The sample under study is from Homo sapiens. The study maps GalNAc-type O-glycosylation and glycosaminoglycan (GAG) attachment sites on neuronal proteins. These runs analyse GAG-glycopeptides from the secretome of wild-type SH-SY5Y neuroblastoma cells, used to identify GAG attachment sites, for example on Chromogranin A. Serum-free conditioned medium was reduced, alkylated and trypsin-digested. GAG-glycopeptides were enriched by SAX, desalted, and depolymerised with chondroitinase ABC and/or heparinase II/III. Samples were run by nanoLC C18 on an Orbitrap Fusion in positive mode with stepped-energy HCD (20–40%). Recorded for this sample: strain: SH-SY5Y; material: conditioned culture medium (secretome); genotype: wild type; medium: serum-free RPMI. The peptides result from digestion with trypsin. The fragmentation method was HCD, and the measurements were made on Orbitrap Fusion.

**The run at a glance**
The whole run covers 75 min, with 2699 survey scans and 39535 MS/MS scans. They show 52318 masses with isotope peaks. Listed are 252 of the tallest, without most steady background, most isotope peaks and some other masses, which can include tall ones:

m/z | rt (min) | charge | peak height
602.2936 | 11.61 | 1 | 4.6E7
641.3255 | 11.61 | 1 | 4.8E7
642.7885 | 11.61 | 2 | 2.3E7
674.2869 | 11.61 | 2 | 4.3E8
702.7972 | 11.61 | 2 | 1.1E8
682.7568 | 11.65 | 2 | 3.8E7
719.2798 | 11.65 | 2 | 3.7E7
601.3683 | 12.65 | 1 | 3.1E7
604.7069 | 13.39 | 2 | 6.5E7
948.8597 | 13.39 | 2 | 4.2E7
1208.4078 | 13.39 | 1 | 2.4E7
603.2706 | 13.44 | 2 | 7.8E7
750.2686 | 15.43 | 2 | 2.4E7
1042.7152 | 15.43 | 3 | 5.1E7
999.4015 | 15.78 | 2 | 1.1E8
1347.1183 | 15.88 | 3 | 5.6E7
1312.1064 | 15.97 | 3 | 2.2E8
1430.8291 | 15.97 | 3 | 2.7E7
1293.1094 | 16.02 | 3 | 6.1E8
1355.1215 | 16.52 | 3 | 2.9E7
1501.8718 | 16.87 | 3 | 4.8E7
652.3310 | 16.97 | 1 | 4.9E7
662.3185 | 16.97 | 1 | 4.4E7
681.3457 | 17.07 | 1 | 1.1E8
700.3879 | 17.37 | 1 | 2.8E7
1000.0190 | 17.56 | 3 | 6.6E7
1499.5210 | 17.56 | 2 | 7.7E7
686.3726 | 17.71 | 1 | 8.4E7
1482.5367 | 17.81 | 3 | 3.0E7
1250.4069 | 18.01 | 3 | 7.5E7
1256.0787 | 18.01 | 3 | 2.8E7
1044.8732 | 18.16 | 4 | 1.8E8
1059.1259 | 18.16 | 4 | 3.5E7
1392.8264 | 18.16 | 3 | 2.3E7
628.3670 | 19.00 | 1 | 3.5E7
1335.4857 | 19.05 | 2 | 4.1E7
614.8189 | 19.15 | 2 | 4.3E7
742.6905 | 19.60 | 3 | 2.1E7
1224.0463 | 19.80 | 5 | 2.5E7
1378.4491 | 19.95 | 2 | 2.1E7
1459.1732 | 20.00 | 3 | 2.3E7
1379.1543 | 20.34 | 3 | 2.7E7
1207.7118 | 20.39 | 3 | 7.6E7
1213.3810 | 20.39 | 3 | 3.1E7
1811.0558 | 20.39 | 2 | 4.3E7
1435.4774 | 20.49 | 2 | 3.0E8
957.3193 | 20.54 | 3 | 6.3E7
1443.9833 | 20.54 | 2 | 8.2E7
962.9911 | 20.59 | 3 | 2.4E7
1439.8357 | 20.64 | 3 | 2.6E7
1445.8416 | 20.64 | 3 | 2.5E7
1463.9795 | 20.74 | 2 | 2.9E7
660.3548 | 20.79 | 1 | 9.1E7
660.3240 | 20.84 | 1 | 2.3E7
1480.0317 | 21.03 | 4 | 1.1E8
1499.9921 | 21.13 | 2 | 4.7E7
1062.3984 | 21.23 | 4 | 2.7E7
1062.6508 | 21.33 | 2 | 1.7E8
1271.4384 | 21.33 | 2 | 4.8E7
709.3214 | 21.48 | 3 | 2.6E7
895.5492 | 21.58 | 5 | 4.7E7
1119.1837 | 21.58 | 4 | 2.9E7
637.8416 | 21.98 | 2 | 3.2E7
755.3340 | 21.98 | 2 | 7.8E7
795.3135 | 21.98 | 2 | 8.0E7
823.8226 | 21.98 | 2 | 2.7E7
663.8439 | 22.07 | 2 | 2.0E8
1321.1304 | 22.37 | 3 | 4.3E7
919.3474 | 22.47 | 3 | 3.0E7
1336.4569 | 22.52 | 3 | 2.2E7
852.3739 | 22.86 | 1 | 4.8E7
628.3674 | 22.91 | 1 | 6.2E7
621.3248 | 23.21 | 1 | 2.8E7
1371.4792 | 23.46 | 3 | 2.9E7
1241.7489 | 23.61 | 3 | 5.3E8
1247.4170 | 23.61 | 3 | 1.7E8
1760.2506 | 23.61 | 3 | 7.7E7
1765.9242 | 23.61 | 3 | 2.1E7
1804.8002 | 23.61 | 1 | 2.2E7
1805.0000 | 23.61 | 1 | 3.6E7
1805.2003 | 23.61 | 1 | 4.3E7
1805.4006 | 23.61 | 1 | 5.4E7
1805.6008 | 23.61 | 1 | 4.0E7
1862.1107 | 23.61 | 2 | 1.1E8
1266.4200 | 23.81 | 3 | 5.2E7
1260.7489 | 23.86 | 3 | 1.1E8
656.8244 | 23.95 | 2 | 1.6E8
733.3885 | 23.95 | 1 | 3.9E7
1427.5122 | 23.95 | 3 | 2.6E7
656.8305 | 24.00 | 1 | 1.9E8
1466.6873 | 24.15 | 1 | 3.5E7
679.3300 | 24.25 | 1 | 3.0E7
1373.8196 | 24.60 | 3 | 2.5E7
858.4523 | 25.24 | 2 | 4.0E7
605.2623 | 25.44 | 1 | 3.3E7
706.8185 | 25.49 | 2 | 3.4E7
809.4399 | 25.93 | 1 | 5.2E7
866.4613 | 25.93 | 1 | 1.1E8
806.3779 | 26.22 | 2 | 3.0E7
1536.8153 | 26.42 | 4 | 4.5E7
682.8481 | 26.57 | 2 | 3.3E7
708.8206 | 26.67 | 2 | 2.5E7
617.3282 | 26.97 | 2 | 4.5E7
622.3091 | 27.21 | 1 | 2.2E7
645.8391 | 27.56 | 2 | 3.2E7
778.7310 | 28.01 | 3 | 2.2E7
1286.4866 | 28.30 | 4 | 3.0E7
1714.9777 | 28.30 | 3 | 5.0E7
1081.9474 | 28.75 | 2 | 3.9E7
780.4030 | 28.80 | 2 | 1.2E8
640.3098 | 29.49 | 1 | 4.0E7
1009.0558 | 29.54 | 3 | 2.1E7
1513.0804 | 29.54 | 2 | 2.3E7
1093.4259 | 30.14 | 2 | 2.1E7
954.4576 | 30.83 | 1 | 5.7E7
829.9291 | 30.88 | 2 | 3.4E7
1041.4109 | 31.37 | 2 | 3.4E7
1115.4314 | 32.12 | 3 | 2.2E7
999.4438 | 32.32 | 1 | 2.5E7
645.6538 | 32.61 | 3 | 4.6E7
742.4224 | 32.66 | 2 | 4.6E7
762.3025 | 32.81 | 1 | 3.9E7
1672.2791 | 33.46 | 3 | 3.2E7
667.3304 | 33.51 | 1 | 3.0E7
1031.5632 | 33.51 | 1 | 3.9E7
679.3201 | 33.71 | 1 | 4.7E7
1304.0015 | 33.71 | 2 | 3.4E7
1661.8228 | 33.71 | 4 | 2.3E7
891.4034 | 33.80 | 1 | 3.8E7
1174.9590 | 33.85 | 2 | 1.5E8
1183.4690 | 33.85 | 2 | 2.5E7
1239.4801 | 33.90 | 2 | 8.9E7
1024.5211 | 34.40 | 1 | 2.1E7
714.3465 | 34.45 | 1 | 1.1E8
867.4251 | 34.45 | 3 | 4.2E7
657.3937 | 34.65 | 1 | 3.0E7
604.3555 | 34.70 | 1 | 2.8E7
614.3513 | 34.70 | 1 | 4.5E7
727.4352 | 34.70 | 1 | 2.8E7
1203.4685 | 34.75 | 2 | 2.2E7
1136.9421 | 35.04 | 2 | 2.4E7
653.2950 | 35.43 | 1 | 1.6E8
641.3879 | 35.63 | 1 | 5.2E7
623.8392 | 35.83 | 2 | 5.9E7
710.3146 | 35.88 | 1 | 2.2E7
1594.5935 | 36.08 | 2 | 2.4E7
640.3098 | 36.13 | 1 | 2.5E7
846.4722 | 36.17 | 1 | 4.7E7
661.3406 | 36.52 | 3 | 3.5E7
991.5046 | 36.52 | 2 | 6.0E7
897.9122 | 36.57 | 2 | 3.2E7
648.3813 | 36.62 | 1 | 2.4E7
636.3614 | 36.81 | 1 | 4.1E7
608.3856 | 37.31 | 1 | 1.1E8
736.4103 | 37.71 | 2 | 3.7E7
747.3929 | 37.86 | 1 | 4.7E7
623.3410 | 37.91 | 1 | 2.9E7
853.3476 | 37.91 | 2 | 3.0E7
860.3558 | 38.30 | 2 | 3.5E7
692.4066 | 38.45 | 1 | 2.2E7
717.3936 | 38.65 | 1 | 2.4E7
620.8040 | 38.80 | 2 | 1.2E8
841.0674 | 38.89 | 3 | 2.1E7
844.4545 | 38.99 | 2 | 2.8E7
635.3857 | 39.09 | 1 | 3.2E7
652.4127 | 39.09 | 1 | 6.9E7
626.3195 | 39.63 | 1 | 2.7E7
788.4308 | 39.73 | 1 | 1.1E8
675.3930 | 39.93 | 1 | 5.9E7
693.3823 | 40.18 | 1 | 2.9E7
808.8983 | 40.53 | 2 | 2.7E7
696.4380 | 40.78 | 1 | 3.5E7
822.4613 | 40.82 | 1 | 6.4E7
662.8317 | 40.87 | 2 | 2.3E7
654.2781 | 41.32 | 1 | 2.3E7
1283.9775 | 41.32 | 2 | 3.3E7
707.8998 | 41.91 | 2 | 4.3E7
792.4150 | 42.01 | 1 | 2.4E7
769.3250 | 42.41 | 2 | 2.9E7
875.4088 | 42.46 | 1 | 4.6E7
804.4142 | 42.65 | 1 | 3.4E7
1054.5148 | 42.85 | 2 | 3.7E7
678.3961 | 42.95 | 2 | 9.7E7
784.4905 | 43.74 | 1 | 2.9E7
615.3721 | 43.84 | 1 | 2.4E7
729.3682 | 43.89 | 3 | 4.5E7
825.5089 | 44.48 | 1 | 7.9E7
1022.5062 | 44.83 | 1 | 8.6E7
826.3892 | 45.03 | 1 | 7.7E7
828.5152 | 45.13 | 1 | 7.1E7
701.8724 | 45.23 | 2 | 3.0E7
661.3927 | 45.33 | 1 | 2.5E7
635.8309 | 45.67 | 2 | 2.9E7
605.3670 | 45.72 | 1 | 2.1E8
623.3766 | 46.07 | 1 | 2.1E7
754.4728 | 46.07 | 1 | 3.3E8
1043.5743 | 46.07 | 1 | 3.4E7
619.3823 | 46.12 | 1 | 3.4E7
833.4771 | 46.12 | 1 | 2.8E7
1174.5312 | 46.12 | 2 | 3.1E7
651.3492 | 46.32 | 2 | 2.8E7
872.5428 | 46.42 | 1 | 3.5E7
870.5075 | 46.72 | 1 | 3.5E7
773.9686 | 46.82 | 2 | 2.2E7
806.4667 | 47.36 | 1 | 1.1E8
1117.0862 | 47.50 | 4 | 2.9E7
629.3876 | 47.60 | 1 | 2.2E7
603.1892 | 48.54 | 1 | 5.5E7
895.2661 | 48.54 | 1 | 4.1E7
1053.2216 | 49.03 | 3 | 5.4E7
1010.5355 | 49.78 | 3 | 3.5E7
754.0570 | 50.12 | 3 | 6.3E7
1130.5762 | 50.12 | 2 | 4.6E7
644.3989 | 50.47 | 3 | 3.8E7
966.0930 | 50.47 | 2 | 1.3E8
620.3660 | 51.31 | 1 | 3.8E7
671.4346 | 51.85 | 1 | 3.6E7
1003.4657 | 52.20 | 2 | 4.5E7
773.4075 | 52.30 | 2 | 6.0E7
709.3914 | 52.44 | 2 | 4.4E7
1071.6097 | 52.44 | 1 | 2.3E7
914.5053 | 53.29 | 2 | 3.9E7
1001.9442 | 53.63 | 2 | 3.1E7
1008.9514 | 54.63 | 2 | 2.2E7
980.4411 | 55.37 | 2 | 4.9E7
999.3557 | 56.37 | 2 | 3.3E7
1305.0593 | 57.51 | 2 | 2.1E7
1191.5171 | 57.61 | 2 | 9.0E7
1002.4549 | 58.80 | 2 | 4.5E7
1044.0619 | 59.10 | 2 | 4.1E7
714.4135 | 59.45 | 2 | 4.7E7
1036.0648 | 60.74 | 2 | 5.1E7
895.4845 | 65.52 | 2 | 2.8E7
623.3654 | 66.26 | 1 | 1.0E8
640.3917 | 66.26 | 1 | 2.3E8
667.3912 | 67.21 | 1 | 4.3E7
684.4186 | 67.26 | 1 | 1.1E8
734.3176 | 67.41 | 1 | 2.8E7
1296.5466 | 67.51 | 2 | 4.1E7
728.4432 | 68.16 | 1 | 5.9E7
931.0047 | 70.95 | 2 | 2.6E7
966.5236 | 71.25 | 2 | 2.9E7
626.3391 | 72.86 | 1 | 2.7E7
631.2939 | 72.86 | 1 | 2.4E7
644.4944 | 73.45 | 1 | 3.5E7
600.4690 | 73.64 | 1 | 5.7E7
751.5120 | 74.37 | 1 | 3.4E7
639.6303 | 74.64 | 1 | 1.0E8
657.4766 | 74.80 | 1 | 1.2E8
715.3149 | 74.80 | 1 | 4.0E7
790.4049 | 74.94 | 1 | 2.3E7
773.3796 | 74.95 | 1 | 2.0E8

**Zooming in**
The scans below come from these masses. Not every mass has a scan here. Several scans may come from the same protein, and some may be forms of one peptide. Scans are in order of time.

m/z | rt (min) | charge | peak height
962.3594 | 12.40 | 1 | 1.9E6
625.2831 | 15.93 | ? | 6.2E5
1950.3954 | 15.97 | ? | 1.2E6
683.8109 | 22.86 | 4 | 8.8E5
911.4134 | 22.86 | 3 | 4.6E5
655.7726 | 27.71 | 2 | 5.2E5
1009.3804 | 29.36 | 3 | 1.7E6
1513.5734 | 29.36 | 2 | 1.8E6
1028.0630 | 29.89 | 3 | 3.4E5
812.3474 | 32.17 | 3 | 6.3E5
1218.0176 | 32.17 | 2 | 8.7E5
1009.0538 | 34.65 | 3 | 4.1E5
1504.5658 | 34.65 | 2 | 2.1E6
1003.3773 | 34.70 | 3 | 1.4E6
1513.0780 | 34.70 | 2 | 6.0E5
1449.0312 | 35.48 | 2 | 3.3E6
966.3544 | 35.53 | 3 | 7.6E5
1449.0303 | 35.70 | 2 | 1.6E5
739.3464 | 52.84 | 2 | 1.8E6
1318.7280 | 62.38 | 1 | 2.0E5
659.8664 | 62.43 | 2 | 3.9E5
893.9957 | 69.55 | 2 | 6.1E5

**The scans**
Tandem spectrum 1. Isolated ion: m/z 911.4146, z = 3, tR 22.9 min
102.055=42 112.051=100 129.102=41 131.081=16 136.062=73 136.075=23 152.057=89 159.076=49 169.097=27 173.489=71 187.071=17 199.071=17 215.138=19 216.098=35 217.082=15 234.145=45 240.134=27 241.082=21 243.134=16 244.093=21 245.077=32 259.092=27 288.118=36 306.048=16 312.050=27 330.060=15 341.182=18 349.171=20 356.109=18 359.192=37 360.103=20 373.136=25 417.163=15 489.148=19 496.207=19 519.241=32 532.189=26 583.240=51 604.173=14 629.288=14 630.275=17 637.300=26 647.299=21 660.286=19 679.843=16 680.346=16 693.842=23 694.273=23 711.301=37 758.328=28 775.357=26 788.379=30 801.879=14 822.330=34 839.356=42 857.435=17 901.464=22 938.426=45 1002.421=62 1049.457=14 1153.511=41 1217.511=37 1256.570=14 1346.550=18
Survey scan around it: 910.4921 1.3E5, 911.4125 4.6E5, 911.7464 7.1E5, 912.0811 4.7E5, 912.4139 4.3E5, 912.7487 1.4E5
Possible peptides: {"TGEEDKKINEELESQYQQSM[+15.9949]DSK": "confident, 99%"}
Source protein: Small acidic protein (SMAP, O00193)
Fragment matches: 102.055 imm. E | 129.102 y1-H2O | 131.081 a2 | 136.075 imm. Y | 159.076 b2 | 234.145 y2 | 288.118 b3 | 349.171 y3 | 373.136 int NEE | 417.163 b4 | 496.207 y4 | 519.241 y5-CH4SO | 532.189 b5 | 583.240 y5 | 637.300 b11(2+) | 647.299 y6-CH4SO | 660.286 b6 | 693.842 b12(2+) | 694.273 y6-NH3 | 711.301 y6 | 775.357 y7-CH4SO | 788.379 b7 | 801.879 b14(2+) | 822.330 y7-NH3 | 839.356 y7 | 901.464 b8 | 938.426 b16-H2O(2+) | 1002.421 y8 | 1153.511 y10-CH4SO | 1217.511 y10 | 1256.570 b11-NH3 | 1346.550 y11

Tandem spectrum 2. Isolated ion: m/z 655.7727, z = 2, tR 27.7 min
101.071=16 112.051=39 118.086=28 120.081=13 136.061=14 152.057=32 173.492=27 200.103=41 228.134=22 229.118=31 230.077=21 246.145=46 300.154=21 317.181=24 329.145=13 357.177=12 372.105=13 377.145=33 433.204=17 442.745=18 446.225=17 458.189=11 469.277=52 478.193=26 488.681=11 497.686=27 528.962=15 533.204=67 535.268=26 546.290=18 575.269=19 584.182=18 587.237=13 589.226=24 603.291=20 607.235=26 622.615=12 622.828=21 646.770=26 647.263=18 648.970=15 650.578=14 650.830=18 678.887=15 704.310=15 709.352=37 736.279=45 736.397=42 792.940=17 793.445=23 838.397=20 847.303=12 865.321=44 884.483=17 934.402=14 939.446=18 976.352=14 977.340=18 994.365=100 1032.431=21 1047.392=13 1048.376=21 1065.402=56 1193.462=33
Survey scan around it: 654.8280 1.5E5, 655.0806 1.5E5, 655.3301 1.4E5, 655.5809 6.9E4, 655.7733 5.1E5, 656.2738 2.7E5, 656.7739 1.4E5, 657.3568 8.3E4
Possible peptides: {"NDFTEEEEAQV": "confident, 99%"}
Source protein: S-phase kinase-associated protein 1 (SKP1, P63208)
Fragment matches: 101.071 imm. Q | 118.086 y1 | 120.081 imm. F | 200.103 int AQ | 228.134 y2-H2O | 229.118 y2-NH3 | 230.077 b2 | 246.145 y2 | 300.154 y3-NH3 | 317.181 y3 | 329.145 int EAQ | 377.145 b3 | 446.225 y4 | 458.189 int EEAQ | 478.193 b4 | 575.269 y5 | 589.226 b5-H2O | 607.235 b5 | 646.770 precursor-H2O(2+) | 647.263 precursor-NH3(2+) | 704.310 y6 | 736.279 b6 | 847.303 b7-H2O | 865.321 b7 | 934.402 y8 | 976.352 b8-H2O | 977.340 b8-NH3 | 994.365 b8 | 1047.392 b9-H2O | 1048.376 b9-NH3 | 1065.402 b9 | 1193.462 b10

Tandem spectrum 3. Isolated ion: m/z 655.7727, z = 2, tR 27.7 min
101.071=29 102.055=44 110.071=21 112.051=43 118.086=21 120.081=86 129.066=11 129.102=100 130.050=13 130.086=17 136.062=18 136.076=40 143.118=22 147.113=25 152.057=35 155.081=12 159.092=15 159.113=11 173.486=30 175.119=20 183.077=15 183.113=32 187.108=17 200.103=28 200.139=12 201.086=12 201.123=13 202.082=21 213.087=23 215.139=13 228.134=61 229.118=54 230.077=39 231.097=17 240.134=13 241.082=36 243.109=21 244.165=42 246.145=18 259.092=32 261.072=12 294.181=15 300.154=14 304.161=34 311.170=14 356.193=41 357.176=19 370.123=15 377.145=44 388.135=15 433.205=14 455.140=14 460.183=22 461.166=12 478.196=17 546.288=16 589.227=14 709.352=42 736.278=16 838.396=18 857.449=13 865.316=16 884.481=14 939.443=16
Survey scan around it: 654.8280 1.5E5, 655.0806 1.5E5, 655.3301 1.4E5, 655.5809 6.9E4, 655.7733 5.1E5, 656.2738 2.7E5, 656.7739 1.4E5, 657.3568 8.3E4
The same precursor as scan 2 and at about the same time. Recurring here: that scan's b2, b3, b4, b6, b7, y1 and y2.
Possible peptides: {"NDFTEEEEAQV": "confident, 99%"}
Source protein: S-phase kinase-associated protein 1 (SKP1, P63208)
Fragment matches: 101.071 imm. Q | 102.055 imm. E | 118.086 y1 | 120.081 imm. F | 202.082 a2 | 228.134 y2-H2O | 229.118 y2-NH3 | 230.077 b2 | 246.145 y2 | 300.154 y3-NH3 | 370.123 int EEE-H2O | 377.145 b3 | 388.135 int EEE | 460.183 b4-H2O | 461.166 b4-NH3 | 478.196 b4 | 589.227 b5-H2O | 736.278 b6 | 865.316 b7

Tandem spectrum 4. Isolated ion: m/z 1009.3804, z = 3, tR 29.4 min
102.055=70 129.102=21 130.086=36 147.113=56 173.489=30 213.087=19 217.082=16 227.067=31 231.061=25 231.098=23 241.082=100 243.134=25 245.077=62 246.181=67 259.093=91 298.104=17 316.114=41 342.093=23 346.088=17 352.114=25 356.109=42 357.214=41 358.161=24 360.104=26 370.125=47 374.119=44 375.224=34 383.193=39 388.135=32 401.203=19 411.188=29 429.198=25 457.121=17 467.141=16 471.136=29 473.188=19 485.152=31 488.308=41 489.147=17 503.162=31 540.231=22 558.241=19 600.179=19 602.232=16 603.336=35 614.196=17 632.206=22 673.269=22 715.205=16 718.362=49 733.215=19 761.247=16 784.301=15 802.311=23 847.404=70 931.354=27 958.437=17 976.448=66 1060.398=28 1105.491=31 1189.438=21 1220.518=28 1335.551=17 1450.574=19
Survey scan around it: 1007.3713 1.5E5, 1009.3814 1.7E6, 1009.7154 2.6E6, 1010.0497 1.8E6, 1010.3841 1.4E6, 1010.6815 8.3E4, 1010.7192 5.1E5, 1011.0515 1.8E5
Possible peptides: {"EN[+0.9840]AIEDEEEEEEEDDDEEEDDLEVK": "confident, 98%"}
Source protein: Protein disulfide-isomerase A4 (PDIA4, P13667)
Fragment matches: 102.055 a1 | 129.102 y1-H2O | 130.086 y1-NH3 | 147.113 y1 | 217.082 a2 | 227.067 b2-H2O | 231.061 int DD | 231.098 int EE-CO | 241.082 int EE-H2O | 243.134 int IE | 245.077 b2 | 246.181 y2 | 259.093 int EE | 298.104 b3-H2O | 316.114 b3 | 342.093 int EDD-H2O | 346.088 int DDD | 356.109 int EDE-H2O | 357.214 y3-H2O | 358.161 int IED | 360.104 int EDD | 370.125 int EEE-H2O | 374.119 int EDE | 375.224 y3 | 388.135 int EEE | 401.203 a4 | 411.188 b4-H2O | 429.198 b4 | 473.188 int EDDL | 488.308 y4 | 489.147 int EEDD | 503.162 int EDEE | 540.231 b5-H2O | 558.241 b5 | 603.336 y5 | 673.269 b6 | 718.362 y6 | 784.301 b7-H2O | 802.311 b7 | 847.404 y7 | 931.354 b8 | 958.437 y8-H2O | 976.448 y8 | 1060.398 b9 | 1105.491 y9 | 1189.438 b10 | 1220.518 y10 | 1335.551 y11 | 1450.574 y12

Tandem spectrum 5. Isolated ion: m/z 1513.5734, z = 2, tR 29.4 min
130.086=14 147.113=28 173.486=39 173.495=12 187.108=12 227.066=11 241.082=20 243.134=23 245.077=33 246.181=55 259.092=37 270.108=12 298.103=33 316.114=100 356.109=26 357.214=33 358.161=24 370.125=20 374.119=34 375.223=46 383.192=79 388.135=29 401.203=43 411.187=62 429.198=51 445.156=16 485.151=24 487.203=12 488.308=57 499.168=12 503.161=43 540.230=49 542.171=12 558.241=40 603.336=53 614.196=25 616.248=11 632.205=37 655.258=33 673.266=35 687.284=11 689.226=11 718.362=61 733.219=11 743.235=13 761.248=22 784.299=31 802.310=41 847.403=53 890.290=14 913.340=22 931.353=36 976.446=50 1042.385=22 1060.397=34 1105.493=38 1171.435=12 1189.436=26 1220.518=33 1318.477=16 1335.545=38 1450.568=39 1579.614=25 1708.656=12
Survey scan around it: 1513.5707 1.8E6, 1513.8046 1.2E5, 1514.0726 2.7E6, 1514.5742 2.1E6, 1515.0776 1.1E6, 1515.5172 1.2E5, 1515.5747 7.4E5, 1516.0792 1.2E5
The same neutral mass as scan 4, in a different charge state and at about the same time. The peaks in common include scan 4's y5, y6, y7, y8, y9, y10, y11 and y12.
Possible peptides: {"EN[+0.9840]AIEDEEEEEEEDDDEEEDDLEVK": "probable, 95%"}
Source protein: Protein disulfide-isomerase A4 (PDIA4, P13667)
Fragment matches: 130.086 y1-NH3 | 147.113 y1 | 227.066 b2-H2O | 241.082 int EE-H2O | 243.134 int IE | 245.077 b2 | 246.181 y2 | 259.092 int EE | 298.103 b3-H2O | 316.114 b3 | 356.109 int EDE-H2O | 357.214 y3-H2O | 358.161 int IED | 370.125 int EEE-H2O | 374.119 int EDE | 375.223 y3 | 388.135 int EEE | 401.203 a4 | 411.187 b4-H2O | 429.198 b4 | 487.203 int IEDE | 488.308 y4 | 503.161 int EDEE | 540.230 b5-H2O | 558.241 b5 | 603.336 y5 | 655.258 b6-H2O | 673.266 b6 | 718.362 y6 | 784.299 b7-H2O | 802.310 b7 | 847.403 y7 | 913.340 b8-H2O | 931.353 b8 | 976.446 y8 | 1042.385 b9-H2O | 1060.397 b9 | 1105.493 y9 | 1171.435 b10-H2O | 1189.436 b10 | 1220.518 y10 | 1318.477 b11 | 1335.545 y11 | 1450.568 y12 | 1579.614 y13 | 1708.656 y14

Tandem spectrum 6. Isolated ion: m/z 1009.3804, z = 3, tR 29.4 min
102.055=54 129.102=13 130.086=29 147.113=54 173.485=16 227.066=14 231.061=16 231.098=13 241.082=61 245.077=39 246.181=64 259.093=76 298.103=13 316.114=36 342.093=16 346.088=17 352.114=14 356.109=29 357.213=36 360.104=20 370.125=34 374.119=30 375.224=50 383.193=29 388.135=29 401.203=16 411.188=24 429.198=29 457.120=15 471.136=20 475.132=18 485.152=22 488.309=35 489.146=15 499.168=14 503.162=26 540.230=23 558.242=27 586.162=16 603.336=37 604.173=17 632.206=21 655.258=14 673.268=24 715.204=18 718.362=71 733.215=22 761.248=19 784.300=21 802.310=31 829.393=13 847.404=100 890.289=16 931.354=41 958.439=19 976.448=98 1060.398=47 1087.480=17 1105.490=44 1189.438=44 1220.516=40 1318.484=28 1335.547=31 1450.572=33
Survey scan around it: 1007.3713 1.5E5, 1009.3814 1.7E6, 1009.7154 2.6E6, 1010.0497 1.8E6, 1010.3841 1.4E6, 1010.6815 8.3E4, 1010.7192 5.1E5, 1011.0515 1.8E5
Same precursor as scan 4 and at about the same time. Shared peaks include that scan's y5, y6, y7, y8, y9, y10, y11 and y12.
Possible peptides: {"EN[+0.9840]AIEDEEEEEEEDDDEEEDDLEVK": "confident, 98%"}
Source protein: Protein disulfide-isomerase A4 (PDIA4, P13667)
Fragment matches: 102.055 a1 | 129.102 y1-H2O | 130.086 y1-NH3 | 147.113 y1 | 227.066 b2-H2O | 231.061 int DD | 231.098 int EE-CO | 241.082 int EE-H2O | 245.077 b2 | 246.181 y2 | 259.093 int EE | 298.103 b3-H2O | 316.114 b3 | 342.093 int EDD-H2O | 346.088 int DDD | 356.109 int EDE-H2O | 357.213 y3-H2O | 360.104 int EDD | 370.125 int EEE-H2O | 374.119 int EDE | 375.224 y3 | 388.135 int EEE | 401.203 a4 | 411.188 b4-H2O | 429.198 b4 | 475.132 int EDDD | 488.309 y4 | 489.146 int EEDD | 503.162 int EDEE | 540.230 b5-H2O | 558.242 b5 | 603.336 y5 | 655.258 b6-H2O | 673.268 b6 | 718.362 y6 | 784.300 b7-H2O | 802.310 b7 | 829.393 y7-H2O | 847.404 y7 | 931.354 b8 | 958.439 y8-H2O | 976.448 y8 | 1060.398 b9 | 1087.480 y9-H2O | 1105.490 y9 | 1189.438 b10 | 1220.516 y10 | 1318.484 b11 | 1335.547 y11 | 1450.572 y12

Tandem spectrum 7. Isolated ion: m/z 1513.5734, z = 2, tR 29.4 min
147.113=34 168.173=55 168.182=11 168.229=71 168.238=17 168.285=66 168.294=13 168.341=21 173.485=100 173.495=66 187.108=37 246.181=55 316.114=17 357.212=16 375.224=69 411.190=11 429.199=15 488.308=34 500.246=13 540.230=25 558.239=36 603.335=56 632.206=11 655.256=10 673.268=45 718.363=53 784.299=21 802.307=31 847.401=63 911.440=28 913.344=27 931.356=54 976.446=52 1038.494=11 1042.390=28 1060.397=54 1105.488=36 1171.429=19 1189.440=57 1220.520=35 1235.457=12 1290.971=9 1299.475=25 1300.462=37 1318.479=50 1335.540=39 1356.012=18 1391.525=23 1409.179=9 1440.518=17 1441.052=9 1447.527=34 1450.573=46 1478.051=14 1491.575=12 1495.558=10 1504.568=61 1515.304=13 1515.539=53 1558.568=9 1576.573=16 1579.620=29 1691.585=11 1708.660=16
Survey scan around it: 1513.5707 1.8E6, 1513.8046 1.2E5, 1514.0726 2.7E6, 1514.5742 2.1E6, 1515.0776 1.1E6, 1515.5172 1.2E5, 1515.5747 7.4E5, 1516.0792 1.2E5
The same precursor as scan 5 and at about the same time. The peaks in common include scan 5's y7, y8, y9, y10, y11, y12, y13 and y14.
Possible peptides: {"EN[+0.9840]AIEDEEEEEEEDDDEEEDDLEVK": "probable, 95%"}
Source protein: Protein disulfide-isomerase A4 (PDIA4, P13667)
Fragment matches: 147.113 y1 | 246.181 y2 | 316.114 b3 | 357.212 y3-H2O | 375.224 y3 | 411.190 b4-H2O | 429.199 b4 | 488.308 y4 | 540.230 b5-H2O | 558.239 b5 | 603.335 y5 | 655.256 b6-H2O | 673.268 b6 | 718.363 y6 | 784.299 b7-H2O | 802.307 b7 | 847.401 y7 | 913.344 b8-H2O | 931.356 b8 | 976.446 y8 | 1042.390 b9-H2O | 1060.397 b9 | 1105.488 y9 | 1171.429 b10-H2O | 1189.440 b10 | 1220.520 y10 | 1290.971 y21-NH3(2+) | 1299.475 y21(2+) | 1300.462 b11-H2O | 1318.479 b11 | 1335.540 y11 | 1356.012 y22(2+) | 1391.525 y23(2+) | 1447.527 b12 | 1450.573 y12 | 1504.568 precursor-H2O(2+) | 1558.568 b13-H2O | 1576.573 b13 | 1579.620 y13 | 1691.585 b14 | 1708.660 y14

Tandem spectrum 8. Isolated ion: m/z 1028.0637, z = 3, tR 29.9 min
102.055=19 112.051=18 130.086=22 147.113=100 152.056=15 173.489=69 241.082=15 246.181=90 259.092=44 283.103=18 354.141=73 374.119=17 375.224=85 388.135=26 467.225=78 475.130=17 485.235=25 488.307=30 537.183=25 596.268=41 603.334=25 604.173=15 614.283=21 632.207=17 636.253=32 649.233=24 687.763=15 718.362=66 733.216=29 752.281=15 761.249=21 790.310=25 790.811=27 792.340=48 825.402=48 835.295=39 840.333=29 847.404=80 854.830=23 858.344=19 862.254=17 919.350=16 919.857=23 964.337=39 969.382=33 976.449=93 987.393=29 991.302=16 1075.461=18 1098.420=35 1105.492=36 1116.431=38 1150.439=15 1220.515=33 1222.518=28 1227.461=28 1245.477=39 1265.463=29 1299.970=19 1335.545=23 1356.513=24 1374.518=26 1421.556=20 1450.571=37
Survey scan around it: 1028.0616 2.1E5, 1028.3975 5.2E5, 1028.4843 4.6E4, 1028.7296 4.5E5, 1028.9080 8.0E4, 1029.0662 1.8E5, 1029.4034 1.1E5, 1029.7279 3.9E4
Possible peptides: {"E[+57.0215]NAIEDEEEEEEEDDDEEEDDLEVK": "possible, 45%"}
Source protein: Protein disulfide-isomerase A4 (PDIA4, P13667), if the peptide is right
Fragment matches: 102.055 imm. E | 130.086 y1-NH3 | 147.113 y1 | 241.082 int EE-H2O | 246.181 y2 | 259.092 int EE | 283.103 b2-H2O | 354.141 b3-H2O | 374.119 int EDE | 375.224 y3 | 388.135 int EEE | 467.225 b4-H2O | 475.130 int EDDD | 485.235 b4 | 488.307 y4 | 596.268 b5-H2O | 603.334 y5 | 614.283 b5 | 718.362 y6 | 790.310 y13(2+) | 790.811 y13(2+)+i | 840.333 b7-H2O | 847.404 y7 | 854.830 y14(2+) | 858.344 b7 | 919.350 y15(2+) | 919.857 y15(2+)+i | 969.382 b8-H2O | 976.449 y8 | 987.393 b8 | 1098.420 b9-H2O | 1105.492 y9 | 1116.431 b9 | 1220.515 y10 | 1227.461 b10-H2O | 1245.477 b10 | 1335.545 y11 | 1356.513 b11-H2O | 1374.518 b11 | 1450.571 y12

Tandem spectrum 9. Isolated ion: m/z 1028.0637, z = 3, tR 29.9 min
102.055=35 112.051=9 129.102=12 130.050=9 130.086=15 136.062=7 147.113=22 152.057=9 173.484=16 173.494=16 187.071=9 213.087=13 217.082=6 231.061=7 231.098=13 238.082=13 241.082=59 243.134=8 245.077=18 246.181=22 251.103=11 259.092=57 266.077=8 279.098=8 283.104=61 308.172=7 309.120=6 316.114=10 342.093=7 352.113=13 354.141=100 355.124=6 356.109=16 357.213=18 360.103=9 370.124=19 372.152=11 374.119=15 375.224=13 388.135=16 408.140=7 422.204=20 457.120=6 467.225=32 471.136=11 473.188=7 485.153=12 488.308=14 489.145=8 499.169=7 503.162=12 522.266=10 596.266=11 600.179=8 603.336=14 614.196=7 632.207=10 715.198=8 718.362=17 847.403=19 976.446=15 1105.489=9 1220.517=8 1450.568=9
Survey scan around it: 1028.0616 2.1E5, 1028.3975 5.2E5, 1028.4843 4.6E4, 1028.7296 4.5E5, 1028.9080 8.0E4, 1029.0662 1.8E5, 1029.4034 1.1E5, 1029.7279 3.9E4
Against scan 5, this peptide measures about 56.04 Da heavier. Recurring here: that scan's y4, y5, y6, y7, y8, y9, y10 and y12. Shifted by that mass: scan 5's b3 to 372.152.
Possible peptides: {"E[+57.0215]NAIEDEEEEEEEDDDEEEDDLEVK": "possible, 50%", "[+57.0215]-ENAIEDEEEEEEEDDDEEEDDLEVK": "unlikely, 25%"}
Source protein: Protein disulfide-isomerase A4 (PDIA4, P13667), if the peptide is right
Fragment matches (first sequence): 102.055 imm. E | 129.102 y1-H2O | 130.086 y1-NH3 | 147.113 y1 | 217.082 int ED-CO | 231.061 int DD | 231.098 int EE-CO | 241.082 int EE-H2O | 243.134 int IE | 245.077 int ED | 246.181 y2 | 259.092 int EE | 283.104 b2-H2O | 342.093 int EDD-H2O | 354.141 b3-H2O | 355.124 b3-NH3 | 356.109 int EDE-H2O | 357.213 y3-H2O | 360.103 int EDD | 370.124 int EEE-H2O | 372.152 b3 | 374.119 int EDE | 375.224 y3 | 388.135 int EEE | 467.225 b4-H2O | 473.188 int EDDL | 488.308 y4 | 489.145 int EEDD | 503.162 int EDEE | 596.266 b5-H2O | 603.336 y5 | 718.362 y6 | 847.403 y7 | 976.446 y8 | 1105.489 y9 | 1220.517 y10 | 1450.568 y12

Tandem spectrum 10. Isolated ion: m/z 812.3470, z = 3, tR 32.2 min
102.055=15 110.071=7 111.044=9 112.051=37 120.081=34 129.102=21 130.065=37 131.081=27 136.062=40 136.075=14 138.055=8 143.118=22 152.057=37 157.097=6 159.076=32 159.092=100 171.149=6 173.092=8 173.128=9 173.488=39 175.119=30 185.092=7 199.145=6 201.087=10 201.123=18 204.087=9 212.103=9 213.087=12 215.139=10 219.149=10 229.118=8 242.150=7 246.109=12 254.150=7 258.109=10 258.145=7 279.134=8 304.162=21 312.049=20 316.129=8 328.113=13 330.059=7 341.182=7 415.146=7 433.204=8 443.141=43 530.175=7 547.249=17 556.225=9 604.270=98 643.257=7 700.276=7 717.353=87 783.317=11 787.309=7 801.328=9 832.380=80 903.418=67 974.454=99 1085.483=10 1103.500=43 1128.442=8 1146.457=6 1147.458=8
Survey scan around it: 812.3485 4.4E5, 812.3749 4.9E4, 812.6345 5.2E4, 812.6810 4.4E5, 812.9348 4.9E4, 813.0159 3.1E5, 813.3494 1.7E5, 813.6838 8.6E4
Possible peptides: {"SASPDDDLGSSNWEAADLGNEER": "confident, 99%"}
Source protein: Small acidic protein (SMAP, O00193)
Fragment matches: 102.055 imm. E | 131.081 a2 | 157.097 int SP-CO | 159.076 b2 | 159.092 imm. W | 173.092 int EA-CO | 175.119 y1 | 185.092 int SP | 201.087 int EA | 201.123 int DL-CO | 213.087 int PD | 229.118 int DL | 246.109 b3 | 258.109 int AAD | 258.145 int LGS | 304.162 y2 | 316.129 int WE | 328.113 int PDD | 415.146 int SPDD | 433.204 y3 | 443.141 int PDDD | 547.249 y4 | 556.225 int PDDDL | 604.270 y5 | 717.353 y6 | 783.317 b8-H2O | 801.328 b8 | 832.380 y7 | 903.418 y8 | 974.454 y9 | 1085.483 y10-H2O | 1103.500 y10 | 1128.442 b12-H2O | 1146.457 b12 | 1147.458 b12+i

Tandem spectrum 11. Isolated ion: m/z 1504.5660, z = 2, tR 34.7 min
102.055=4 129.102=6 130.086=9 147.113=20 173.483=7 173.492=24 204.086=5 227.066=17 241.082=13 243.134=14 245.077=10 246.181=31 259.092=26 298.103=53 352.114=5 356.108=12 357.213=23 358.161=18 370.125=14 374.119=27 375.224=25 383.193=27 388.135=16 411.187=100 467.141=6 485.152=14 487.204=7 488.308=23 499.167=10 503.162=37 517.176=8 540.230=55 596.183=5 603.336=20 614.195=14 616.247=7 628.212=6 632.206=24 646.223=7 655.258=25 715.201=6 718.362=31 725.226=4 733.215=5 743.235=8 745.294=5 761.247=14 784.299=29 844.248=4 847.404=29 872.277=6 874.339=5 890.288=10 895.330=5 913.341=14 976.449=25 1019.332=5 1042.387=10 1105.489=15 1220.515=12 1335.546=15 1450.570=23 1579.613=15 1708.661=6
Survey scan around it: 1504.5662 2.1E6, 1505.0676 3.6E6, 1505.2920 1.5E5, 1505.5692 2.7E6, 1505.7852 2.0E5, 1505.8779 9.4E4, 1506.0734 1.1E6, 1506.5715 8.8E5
Against scan 4, the neutral mass is about 18.00 Da lighter. Recurring here: that scan's y5, y6, y7, y8, y9, y10, y11 and y12. Shifted by that mass: scan 4's b3 to 298.103, b4 to 411.187, b5 to 540.230, b6 to 655.258, b7 to 784.299.
Possible peptides: {"EN[-17.0265]AIEDEEEEEEEDDDEEEDDLEVK": "likely, 70%"}
Source protein: Protein disulfide-isomerase A4 (PDIA4, P13667), if the peptide is right
Fragment matches: 102.055 a1 | 129.102 y1-H2O | 130.086 y1-NH3 | 147.113 y1 | 227.066 b2 | 241.082 int EE-H2O | 243.134 int IE | 245.077 int ED | 246.181 y2 | 259.092 int EE | 298.103 b3 | 356.108 int EDE-H2O | 357.213 y3-H2O | 358.161 int IED | 370.125 int EEE-H2O | 374.119 int EDE | 375.224 y3 | 383.193 a4 | 388.135 int EEE | 411.187 b4 | 487.204 int IEDE | 488.308 y4 | 503.162 int EDEE | 517.176 int EEEE | 540.230 b5 | 603.336 y5 | 655.258 b6 | 718.362 y6 | 784.299 b7 | 847.404 y7 | 895.330 b8-H2O | 913.341 b8 | 976.449 y8 | 1042.387 b9 | 1105.489 y9 | 1220.515 y10 | 1335.546 y11 | 1450.570 y12 | 1579.613 y13 | 1708.661 y14

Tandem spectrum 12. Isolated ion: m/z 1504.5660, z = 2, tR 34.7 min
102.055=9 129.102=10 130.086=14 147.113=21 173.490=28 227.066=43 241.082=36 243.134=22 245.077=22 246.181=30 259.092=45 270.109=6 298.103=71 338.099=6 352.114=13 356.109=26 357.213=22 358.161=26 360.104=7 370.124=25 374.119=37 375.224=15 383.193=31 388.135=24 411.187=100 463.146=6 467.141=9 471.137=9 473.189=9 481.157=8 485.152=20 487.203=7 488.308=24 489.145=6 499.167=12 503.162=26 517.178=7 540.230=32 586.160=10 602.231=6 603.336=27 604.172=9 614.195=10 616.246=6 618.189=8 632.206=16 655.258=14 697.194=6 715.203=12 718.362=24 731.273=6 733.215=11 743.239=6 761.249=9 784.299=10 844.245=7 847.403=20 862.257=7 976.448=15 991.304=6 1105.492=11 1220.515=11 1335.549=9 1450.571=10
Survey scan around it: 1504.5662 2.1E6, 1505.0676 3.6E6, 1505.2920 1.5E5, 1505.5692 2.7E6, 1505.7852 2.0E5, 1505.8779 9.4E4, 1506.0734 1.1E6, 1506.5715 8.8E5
Compared with scan 4, the neutral mass is about 18.00 Da lighter. Shared peaks include scan 4's y5, y6, y7, y8, y9, y10, y11 and y12. Shifted by that mass: scan 4's b3 to 298.103, b4 to 411.187, b5 to 540.230, b6 to 655.258, b7 to 784.299.
Possible peptides: {"EN[-17.0265]AIEDEEEEEEEDDDEEEDDLEVK": "likely, 70%"}
Source protein: Protein disulfide-isomerase A4 (PDIA4, P13667), if the peptide is right
Fragment matches: 102.055 a1 | 129.102 y1-H2O | 130.086 y1-NH3 | 147.113 y1 | 227.066 b2 | 241.082 int EE-H2O | 243.134 int IE | 245.077 int ED | 246.181 y2 | 259.092 int EE | 270.109 a3 | 298.103 b3 | 356.109 int EDE-H2O | 357.213 y3-H2O | 358.161 int IED | 360.104 int EDD | 370.124 int EEE-H2O | 374.119 int EDE | 375.224 y3 | 383.193 a4 | 388.135 int EEE | 411.187 b4 | 473.189 int EDDL | 487.203 int IEDE | 488.308 y4 | 489.145 int EEDD | 503.162 int EDEE | 517.178 int EEEE | 540.230 b5 | 603.336 y5 | 655.258 b6 | 718.362 y6 | 784.299 b7 | 847.403 y7 | 976.448 y8 | 1105.492 y9 | 1220.515 y10 | 1335.549 y11 | 1450.571 y12

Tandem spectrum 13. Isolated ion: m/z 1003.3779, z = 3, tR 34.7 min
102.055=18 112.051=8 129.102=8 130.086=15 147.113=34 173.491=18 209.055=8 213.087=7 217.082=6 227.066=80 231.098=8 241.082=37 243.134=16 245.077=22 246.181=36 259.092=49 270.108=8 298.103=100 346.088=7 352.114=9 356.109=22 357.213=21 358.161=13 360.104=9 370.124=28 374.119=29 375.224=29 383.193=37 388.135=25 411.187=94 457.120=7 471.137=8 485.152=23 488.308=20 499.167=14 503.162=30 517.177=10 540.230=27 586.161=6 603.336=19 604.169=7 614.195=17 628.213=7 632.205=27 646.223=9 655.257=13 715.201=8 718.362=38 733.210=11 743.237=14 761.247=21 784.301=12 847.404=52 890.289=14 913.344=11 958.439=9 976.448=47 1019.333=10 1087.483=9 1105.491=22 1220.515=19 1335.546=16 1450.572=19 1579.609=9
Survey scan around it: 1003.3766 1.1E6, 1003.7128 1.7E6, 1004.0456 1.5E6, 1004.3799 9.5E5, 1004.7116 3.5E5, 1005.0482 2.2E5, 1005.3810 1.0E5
Against scan 4, the neutral mass is about 18.01 Da lighter. The peaks in common include that scan's y5, y6, y7, y8, y9, y10, y11 and y12. Shifted by that mass: scan 4's b2 to 227.066, b3 to 298.103, b4 to 411.187, b5 to 540.230, b6 to 655.257.
Possible peptides: {"EN[-17.0265]AIEDEEEEEEEDDDEEEDDLEVK": "likely, 75%"}
Source protein: Protein disulfide-isomerase A4 (PDIA4, P13667), if the peptide is right
Fragment matches: 102.055 a1 | 129.102 y1-H2O | 130.086 y1-NH3 | 147.113 y1 | 209.055 b2-H2O | 217.082 int ED-CO | 227.066 b2 | 231.098 int EE-CO | 241.082 int EE-H2O | 243.134 int IE | 245.077 int ED | 246.181 y2 | 259.092 int EE | 270.108 a3 | 298.103 b3 | 346.088 int DDD | 356.109 int EDE-H2O | 357.213 y3-H2O | 358.161 int IED | 360.104 int EDD | 370.124 int EEE-H2O | 374.119 int EDE | 375.224 y3 | 383.193 a4 | 388.135 int EEE | 411.187 b4 | 488.308 y4 | 503.162 int EDEE | 517.177 int EEEE | 540.230 b5 | 603.336 y5 | 655.257 b6 | 718.362 y6 | 784.301 b7 | 847.404 y7 | 913.344 b8 | 958.439 y8-H2O | 976.448 y8 | 1087.483 y9-H2O | 1105.491 y9 | 1220.515 y10 | 1335.546 y11 | 1450.572 y12 | 1579.609 y13

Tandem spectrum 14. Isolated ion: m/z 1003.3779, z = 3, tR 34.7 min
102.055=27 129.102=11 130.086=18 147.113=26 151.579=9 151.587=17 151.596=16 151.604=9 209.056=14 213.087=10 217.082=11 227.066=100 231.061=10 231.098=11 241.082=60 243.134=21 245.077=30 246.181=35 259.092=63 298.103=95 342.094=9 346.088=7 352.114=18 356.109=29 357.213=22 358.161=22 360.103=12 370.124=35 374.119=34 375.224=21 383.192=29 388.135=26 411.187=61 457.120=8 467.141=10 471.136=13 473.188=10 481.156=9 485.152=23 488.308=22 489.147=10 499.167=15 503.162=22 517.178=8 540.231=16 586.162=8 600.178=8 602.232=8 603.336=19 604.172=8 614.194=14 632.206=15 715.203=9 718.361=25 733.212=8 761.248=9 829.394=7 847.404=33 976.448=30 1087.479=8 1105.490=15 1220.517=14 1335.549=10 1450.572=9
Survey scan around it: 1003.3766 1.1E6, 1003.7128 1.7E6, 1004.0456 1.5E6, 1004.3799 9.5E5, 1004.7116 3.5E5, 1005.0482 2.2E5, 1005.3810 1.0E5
Relative to scan 4, the neutral mass is about 18.01 Da lighter. Recurring here: scan 4's y5, y6, y7, y8, y9, y10, y11 and y12. Shifted by that mass: that scan's b2 to 227.066, b3 to 298.103, b4 to 411.187, b5 to 540.231.
Possible peptides: {"EN[-17.0265]AIEDEEEEEEEDDDEEEDDLEVK": "likely, 75%"}
Source protein: Protein disulfide-isomerase A4 (PDIA4, P13667), if the peptide is right
Fragment matches: 102.055 a1 | 129.102 y1-H2O | 130.086 y1-NH3 | 147.113 y1 | 209.056 b2-H2O | 217.082 int ED-CO | 227.066 b2 | 231.061 int DD | 231.098 int EE-CO | 241.082 int EE-H2O | 243.134 int IE | 245.077 int ED | 246.181 y2 | 259.092 int EE | 298.103 b3 | 342.094 int EDD-H2O | 346.088 int DDD | 356.109 int EDE-H2O | 357.213 y3-H2O | 358.161 int IED | 360.103 int EDD | 370.124 int EEE-H2O | 374.119 int EDE | 375.224 y3 | 383.192 a4 | 388.135 int EEE | 411.187 b4 | 473.188 int EDDL | 488.308 y4 | 489.147 int EEDD | 503.162 int EDEE | 517.178 int EEEE | 540.231 b5 | 603.336 y5 | 718.361 y6 | 829.394 y7-H2O | 847.404 y7 | 976.448 y8 | 1087.479 y9-H2O | 1105.490 y9 | 1220.517 y10 | 1335.549 y11 | 1450.572 y12

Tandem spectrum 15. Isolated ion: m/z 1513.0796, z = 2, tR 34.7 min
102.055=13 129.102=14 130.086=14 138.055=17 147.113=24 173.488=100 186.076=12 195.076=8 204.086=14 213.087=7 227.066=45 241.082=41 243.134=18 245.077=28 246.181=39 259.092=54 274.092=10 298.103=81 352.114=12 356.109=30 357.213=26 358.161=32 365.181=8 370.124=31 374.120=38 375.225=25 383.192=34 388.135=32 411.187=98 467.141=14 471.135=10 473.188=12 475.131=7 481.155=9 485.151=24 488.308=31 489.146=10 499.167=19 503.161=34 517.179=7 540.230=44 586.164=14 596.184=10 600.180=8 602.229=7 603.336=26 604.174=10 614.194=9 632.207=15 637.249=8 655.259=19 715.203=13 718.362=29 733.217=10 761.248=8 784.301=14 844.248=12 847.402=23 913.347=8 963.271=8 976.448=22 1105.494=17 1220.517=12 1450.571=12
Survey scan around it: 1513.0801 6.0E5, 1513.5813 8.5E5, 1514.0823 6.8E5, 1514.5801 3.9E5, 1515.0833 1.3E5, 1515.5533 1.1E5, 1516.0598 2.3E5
Against scan 4, this peptide measures about 0.97 Da lighter. Shared peaks include that scan's y4, y5, y6, y7, y8, y9, y10 and y12.
Possible peptides: {"ENAIEDEEEEEEEDDDEEEDDLEVK": "probable, 85%"}
Source protein: Protein disulfide-isomerase A4 (PDIA4, P13667)
Fragment matches: 102.055 a1 | 129.102 y1-H2O | 130.086 y1-NH3 | 147.113 y1 | 227.066 b2-NH3 | 241.082 int EE-H2O | 243.134 int IE | 245.077 int ED | 246.181 y2 | 259.092 int EE | 298.103 b3-NH3 | 356.109 int EDE-H2O | 357.213 y3-H2O | 358.161 int IED | 370.124 int EEE-H2O | 374.120 int EDE | 375.225 y3 | 388.135 int EEE | 411.187 b4-NH3 | 473.188 int EDDL | 475.131 int EDDD | 488.308 y4 | 489.146 int EEDD | 503.161 int EDEE | 517.179 int EEEE | 540.230 b5-NH3 | 603.336 y5 | 655.259 b6-NH3 | 718.362 y6 | 784.301 b7-NH3 | 847.402 y7 | 913.347 b8-NH3 | 976.448 y8 | 1105.494 y9 | 1220.517 y10 | 1450.571 y12

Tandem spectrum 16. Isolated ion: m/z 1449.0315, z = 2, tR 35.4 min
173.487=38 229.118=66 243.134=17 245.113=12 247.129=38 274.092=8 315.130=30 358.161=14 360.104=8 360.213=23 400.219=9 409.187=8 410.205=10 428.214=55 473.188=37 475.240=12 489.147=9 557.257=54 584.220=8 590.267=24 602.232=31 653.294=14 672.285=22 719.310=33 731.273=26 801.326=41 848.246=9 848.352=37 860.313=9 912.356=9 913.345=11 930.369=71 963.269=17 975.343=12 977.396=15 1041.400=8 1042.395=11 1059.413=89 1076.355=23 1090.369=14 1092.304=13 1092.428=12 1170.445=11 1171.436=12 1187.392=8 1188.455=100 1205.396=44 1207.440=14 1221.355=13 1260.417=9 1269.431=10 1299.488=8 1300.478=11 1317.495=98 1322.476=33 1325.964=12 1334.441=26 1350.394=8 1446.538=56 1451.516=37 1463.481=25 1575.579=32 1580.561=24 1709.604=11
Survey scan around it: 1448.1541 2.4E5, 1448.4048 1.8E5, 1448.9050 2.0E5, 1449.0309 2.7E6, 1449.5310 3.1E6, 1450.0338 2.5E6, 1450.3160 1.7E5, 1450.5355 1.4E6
Compared with scan 15, this peptide measures about 128.10 Da lighter. Moved by the same mass: scan 15's y3 to 247.129 (y2 here), y4 to 360.213 (y3 here), y5 to 475.240 (y4 here), y6 to 590.267 (y5 here), y7 to 719.310 (y6 here).
Possible peptides: {"ENAIEDEEEEEEEDDDEEEDDLEV": "confident, 99%"}
Source protein: Protein disulfide-isomerase A4 (PDIA4, P13667)
Fragment matches: 229.118 y2-H2O | 243.134 int IE | 247.129 y2 | 315.130 b3 | 358.161 int IED | 360.104 int EDD | 360.213 y3 | 400.219 a4 | 410.205 b4-H2O | 428.214 b4 | 473.188 int EDDL | 475.240 y4 | 489.147 int EEDD | 557.257 b5 | 590.267 y5 | 672.285 b6 | 719.310 y6 | 801.326 b7 | 848.352 y7 | 912.356 b8-H2O | 913.345 b8-NH3 | 930.369 b8 | 977.396 y8 | 1041.400 b9-H2O | 1059.413 b9 | 1092.428 y9 | 1170.445 b10-H2O | 1171.436 b10-NH3 | 1188.455 b10 | 1207.440 y10 | 1299.488 b11-H2O | 1300.478 b11-NH3 | 1317.495 b11 | 1322.476 y11 | 1446.538 b12 | 1451.516 y12 | 1575.579 b13 | 1580.561 y13 | 1709.604 y14

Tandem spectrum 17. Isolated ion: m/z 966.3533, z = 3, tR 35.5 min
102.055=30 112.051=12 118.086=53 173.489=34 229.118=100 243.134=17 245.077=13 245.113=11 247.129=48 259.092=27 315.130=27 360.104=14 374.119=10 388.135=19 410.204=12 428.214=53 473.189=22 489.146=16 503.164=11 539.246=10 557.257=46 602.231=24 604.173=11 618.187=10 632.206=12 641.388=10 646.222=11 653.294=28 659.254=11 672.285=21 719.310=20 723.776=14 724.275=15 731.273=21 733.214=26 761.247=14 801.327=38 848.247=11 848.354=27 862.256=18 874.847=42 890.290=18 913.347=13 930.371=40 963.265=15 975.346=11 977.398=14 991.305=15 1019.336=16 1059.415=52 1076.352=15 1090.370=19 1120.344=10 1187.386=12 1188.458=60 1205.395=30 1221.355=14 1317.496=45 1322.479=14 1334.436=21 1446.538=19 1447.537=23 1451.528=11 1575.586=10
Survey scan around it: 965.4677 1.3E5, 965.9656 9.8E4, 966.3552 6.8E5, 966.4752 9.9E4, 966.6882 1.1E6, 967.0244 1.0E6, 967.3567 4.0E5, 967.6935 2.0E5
The same neutral mass as scan 16, in a different charge state and at about the same time. Shared peaks include that scan's b12, b13, y2, y6, y7, y8, y11 and y12.
Possible peptides: {"ENAIEDEEEEEEEDDDEEEDDLEV": "confident, 98%"}
Source protein: Protein disulfide-isomerase A4 (PDIA4, P13667)
Fragment matches: 102.055 a1 | 118.086 y1 | 229.118 y2-H2O | 243.134 int IE | 245.077 int ED | 247.129 y2 | 259.092 int EE | 315.130 b3 | 360.104 int EDD | 374.119 int EDE | 388.135 int EEE | 410.204 b4-H2O | 428.214 b4 | 473.189 int EDDL | 489.146 int EEDD | 503.164 int EDEE | 539.246 b5-H2O | 557.257 b5 | 672.285 b6 | 719.310 y6 | 801.327 b7 | 848.354 y7 | 913.347 b8-NH3 | 930.371 b8 | 977.398 y8 | 1059.415 b9 | 1188.458 b10 | 1317.496 b11 | 1322.479 y11 | 1446.538 b12 | 1447.537 b12+i | 1451.528 y12 | 1575.586 b13

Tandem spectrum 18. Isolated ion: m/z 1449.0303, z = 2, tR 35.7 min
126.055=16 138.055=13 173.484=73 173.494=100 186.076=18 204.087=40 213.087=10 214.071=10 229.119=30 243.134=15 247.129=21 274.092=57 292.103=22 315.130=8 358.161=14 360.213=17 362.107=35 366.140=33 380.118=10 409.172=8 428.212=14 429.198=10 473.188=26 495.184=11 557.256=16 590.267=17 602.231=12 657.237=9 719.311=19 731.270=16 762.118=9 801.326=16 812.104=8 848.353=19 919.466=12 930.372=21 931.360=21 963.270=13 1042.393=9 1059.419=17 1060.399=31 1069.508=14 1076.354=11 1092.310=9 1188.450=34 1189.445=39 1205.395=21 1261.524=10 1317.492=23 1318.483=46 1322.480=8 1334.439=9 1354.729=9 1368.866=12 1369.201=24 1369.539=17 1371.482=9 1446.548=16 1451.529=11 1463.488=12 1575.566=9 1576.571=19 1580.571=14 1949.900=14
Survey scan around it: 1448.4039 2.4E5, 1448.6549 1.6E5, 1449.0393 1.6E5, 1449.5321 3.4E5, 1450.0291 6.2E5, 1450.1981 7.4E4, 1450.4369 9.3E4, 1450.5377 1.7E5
Same precursor as scan 16 and at about the same time. Shared peaks include that scan's y2, y3, y5, y6, y7, y11, y12 and y13.
Possible peptides: {"ENAIEDEEEEEEEDDDEEEDDLEV": "confident, 99%"}
Source protein: Protein disulfide-isomerase A4 (PDIA4, P13667)
Fragment matches: 229.119 y2-H2O | 247.129 y2 | 315.130 b3 | 358.161 int IED | 360.213 y3 | 428.212 b4 | 429.198 int AIED | 473.188 int EDDL | 557.256 b5 | 590.267 y5 | 719.311 y6 | 801.326 b7 | 848.353 y7 | 930.372 b8 | 1042.393 b9-NH3 | 1059.419 b9 | 1188.450 b10 | 1189.445 y10-H2O | 1317.492 b11 | 1322.480 y11 | 1446.548 b12 | 1451.529 y12 | 1575.566 b13 | 1580.571 y13

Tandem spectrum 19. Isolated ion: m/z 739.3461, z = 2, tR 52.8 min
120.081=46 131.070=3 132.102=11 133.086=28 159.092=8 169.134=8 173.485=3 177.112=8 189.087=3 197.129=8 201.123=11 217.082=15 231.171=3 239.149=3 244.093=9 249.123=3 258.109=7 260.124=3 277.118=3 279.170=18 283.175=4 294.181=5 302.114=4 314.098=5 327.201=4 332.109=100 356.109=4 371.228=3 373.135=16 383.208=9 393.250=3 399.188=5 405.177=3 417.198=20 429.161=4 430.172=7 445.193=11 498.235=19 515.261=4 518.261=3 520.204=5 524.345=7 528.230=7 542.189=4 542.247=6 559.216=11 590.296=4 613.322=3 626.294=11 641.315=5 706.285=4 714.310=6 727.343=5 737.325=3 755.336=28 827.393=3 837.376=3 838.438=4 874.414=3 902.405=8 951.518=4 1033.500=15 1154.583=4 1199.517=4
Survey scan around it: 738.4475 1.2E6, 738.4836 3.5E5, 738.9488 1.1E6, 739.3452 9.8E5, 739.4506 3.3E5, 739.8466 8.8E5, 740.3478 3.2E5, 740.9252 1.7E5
Possible peptides: {"TDDIPVWDQEFL": "confident, 99%"}
Source protein: S-phase kinase-associated protein 1 (SKP1, P63208)
Fragment matches: 120.081 imm. F | 132.102 y1 | 159.092 imm. W | 169.134 int PV-CO | 189.087 a2 | 197.129 int PV | 217.082 b2 | 244.093 int DQ | 249.123 int EF-CO | 258.109 int QE | 277.118 int EF | 279.170 y2 | 302.114 int WD | 314.098 b3-H2O | 332.109 b3 | 373.135 int DQE | 383.208 int PVW | 405.177 int QEF | 417.198 a4 | 430.172 int WDQ | 445.193 b4 | 498.235 int PVWD | 518.261 y4-H2O | 520.204 int DQEF | 542.247 b5 | 559.216 int WDQE | 613.322 a6 | 626.294 int PVWDQ | 641.315 b6 | 755.336 int PVWDQE | 827.393 b7 | 837.376 y6 | 1033.500 y8 | 1199.517 b10

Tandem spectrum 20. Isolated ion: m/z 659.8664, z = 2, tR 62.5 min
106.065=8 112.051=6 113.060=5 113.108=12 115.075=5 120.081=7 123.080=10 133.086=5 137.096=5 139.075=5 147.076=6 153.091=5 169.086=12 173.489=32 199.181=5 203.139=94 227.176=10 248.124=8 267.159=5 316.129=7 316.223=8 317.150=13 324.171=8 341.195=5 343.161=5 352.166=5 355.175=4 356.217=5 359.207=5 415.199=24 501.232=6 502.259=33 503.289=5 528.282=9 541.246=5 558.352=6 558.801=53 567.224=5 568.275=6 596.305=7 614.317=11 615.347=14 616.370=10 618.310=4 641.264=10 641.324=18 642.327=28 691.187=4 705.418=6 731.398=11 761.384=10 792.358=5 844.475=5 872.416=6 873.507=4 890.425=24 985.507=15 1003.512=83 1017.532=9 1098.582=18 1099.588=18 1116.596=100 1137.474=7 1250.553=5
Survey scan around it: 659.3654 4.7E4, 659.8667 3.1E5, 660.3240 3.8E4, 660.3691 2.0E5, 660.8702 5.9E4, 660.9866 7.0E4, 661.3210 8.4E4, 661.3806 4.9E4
Possible peptides: {"VDQGTLFELILA": "confident, 99%"}
Source protein: S-phase kinase-associated protein 1 (SKP1, P63208)
Fragment matches: 120.081 imm. F | 199.181 int LI-CO | 203.139 y2 | 227.176 int LI | 316.223 y3 | 343.161 b3 | 356.217 int ELI | 501.232 b5 | 503.289 int LFEL | 558.352 y5 | 596.305 b6-H2O | 614.317 b6 | 705.418 y6 | 761.384 b7 | 872.416 b8-H2O | 890.425 b8 | 985.507 b9-H2O | 1003.512 b9 | 1098.582 b10-H2O | 1099.588 b10-H2O+i | 1116.596 b10

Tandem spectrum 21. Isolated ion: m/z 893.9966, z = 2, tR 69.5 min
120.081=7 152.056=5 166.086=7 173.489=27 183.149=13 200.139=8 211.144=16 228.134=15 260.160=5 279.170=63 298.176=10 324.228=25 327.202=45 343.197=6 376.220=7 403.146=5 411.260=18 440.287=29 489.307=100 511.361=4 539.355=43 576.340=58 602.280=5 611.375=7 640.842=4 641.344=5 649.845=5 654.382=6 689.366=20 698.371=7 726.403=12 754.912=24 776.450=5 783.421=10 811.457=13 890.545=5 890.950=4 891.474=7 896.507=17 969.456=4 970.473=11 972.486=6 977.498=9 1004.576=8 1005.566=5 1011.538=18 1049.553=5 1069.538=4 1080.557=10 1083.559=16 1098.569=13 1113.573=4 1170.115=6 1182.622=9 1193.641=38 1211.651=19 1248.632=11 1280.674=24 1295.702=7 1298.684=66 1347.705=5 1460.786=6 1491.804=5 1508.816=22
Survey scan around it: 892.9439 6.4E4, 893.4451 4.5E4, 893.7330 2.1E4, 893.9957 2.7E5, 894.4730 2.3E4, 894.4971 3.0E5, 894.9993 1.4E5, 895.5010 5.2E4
Possible peptides: {"NLVLVDELDSLSPILF": "confident, 99%"}
Source protein: Splicing factor 3B subunit 3 (SF3B3, Q15393)
Fragment matches: 120.081 imm. F | 166.086 y1 | 183.149 int PI-CO | 200.139 a2 | 211.144 int PI | 228.134 b2 | 279.170 y2 | 298.176 int LSP | 324.228 int PIL | 327.202 b3 | 411.260 int LSPI | 440.287 b4 | 489.307 y4 | 511.361 a5 | 539.355 b5 | 576.340 y5 | 654.382 b6 | 776.450 y7 | 783.421 b7 | 891.474 y8 | 896.507 b8 | 1011.538 b9 | 1080.557 b10-H2O | 1098.569 b10 | 1193.641 b11-H2O | 1211.651 b11 | 1248.632 y11 | 1280.674 b12-H2O | 1298.684 b12 | 1347.705 y12 | 1460.786 y13 | 1491.804 b14-NH3 | 1508.816 b14

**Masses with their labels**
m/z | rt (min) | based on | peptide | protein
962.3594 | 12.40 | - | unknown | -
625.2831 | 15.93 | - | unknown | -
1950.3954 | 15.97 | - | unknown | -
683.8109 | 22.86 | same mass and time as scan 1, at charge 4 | TGEEDKKINEELESQYQQSM[+15.9949]DSK | SMAP
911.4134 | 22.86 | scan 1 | TGEEDKKINEELESQYQQSM[+15.9949]DSK | SMAP
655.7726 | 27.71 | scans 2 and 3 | NDFTEEEEAQV | SKP1
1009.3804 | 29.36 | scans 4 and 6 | EN[+0.9840]AIEDEEEEEEEDDDEEEDDLEVK | PDIA4
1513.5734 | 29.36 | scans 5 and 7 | EN[+0.9840]AIEDEEEEEEEDDDEEEDDLEVK | PDIA4
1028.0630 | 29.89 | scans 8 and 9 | E[+57.0215]NAIEDEEEEEEEDDDEEEDDLEVK (uncertain) | PDIA4, if the peptide is right
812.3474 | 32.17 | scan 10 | SASPDDDLGSSNWEAADLGNEER | SMAP
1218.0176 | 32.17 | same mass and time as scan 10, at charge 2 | SASPDDDLGSSNWEAADLGNEER | SMAP
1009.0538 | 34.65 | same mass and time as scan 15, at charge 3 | ENAIEDEEEEEEEDDDEEEDDLEVK | PDIA4
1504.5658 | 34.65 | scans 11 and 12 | EN[-17.0265]AIEDEEEEEEEDDDEEEDDLEVK (uncertain) | PDIA4, if the peptide is right
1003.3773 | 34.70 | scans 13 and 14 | EN[-17.0265]AIEDEEEEEEEDDDEEEDDLEVK (uncertain) | PDIA4, if the peptide is right
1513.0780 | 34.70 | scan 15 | ENAIEDEEEEEEEDDDEEEDDLEVK | PDIA4
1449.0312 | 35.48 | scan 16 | ENAIEDEEEEEEEDDDEEEDDLEV | PDIA4
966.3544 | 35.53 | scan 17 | ENAIEDEEEEEEEDDDEEEDDLEV | PDIA4
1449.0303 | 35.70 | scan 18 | ENAIEDEEEEEEEDDDEEEDDLEV | PDIA4
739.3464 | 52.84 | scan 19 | TDDIPVWDQEFL | SKP1
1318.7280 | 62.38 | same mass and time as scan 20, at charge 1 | VDQGTLFELILA | SKP1
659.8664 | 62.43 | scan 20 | VDQGTLFELILA | SKP1
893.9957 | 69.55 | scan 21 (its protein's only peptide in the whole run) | NLVLVDELDSLSPILF | SF3B3 (rests on one peptide)

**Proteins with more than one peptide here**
- Scans 1 and 10: 2 peptides of Small acidic protein (SMAP, O00193). These scans cover residues 15-37 and 69-91 of its 183 residues.
- Scans 2, 3, 19 and 20: 3 peptides of S-phase kinase-associated protein 1 (SKP1, P63208). These scans cover residues 82-93, 95-106 and 143-153 of its 163 residues.
- Scans 4, 5, 6, 7, 15, 16, 17 and 18: 2 peptides of Protein disulfide-isomerase A4 (PDIA4, P13667). These scans cover residues 35-59 of its 645 residues. Scans 8, 9, 11, 12, 13 and 14 may belong here too.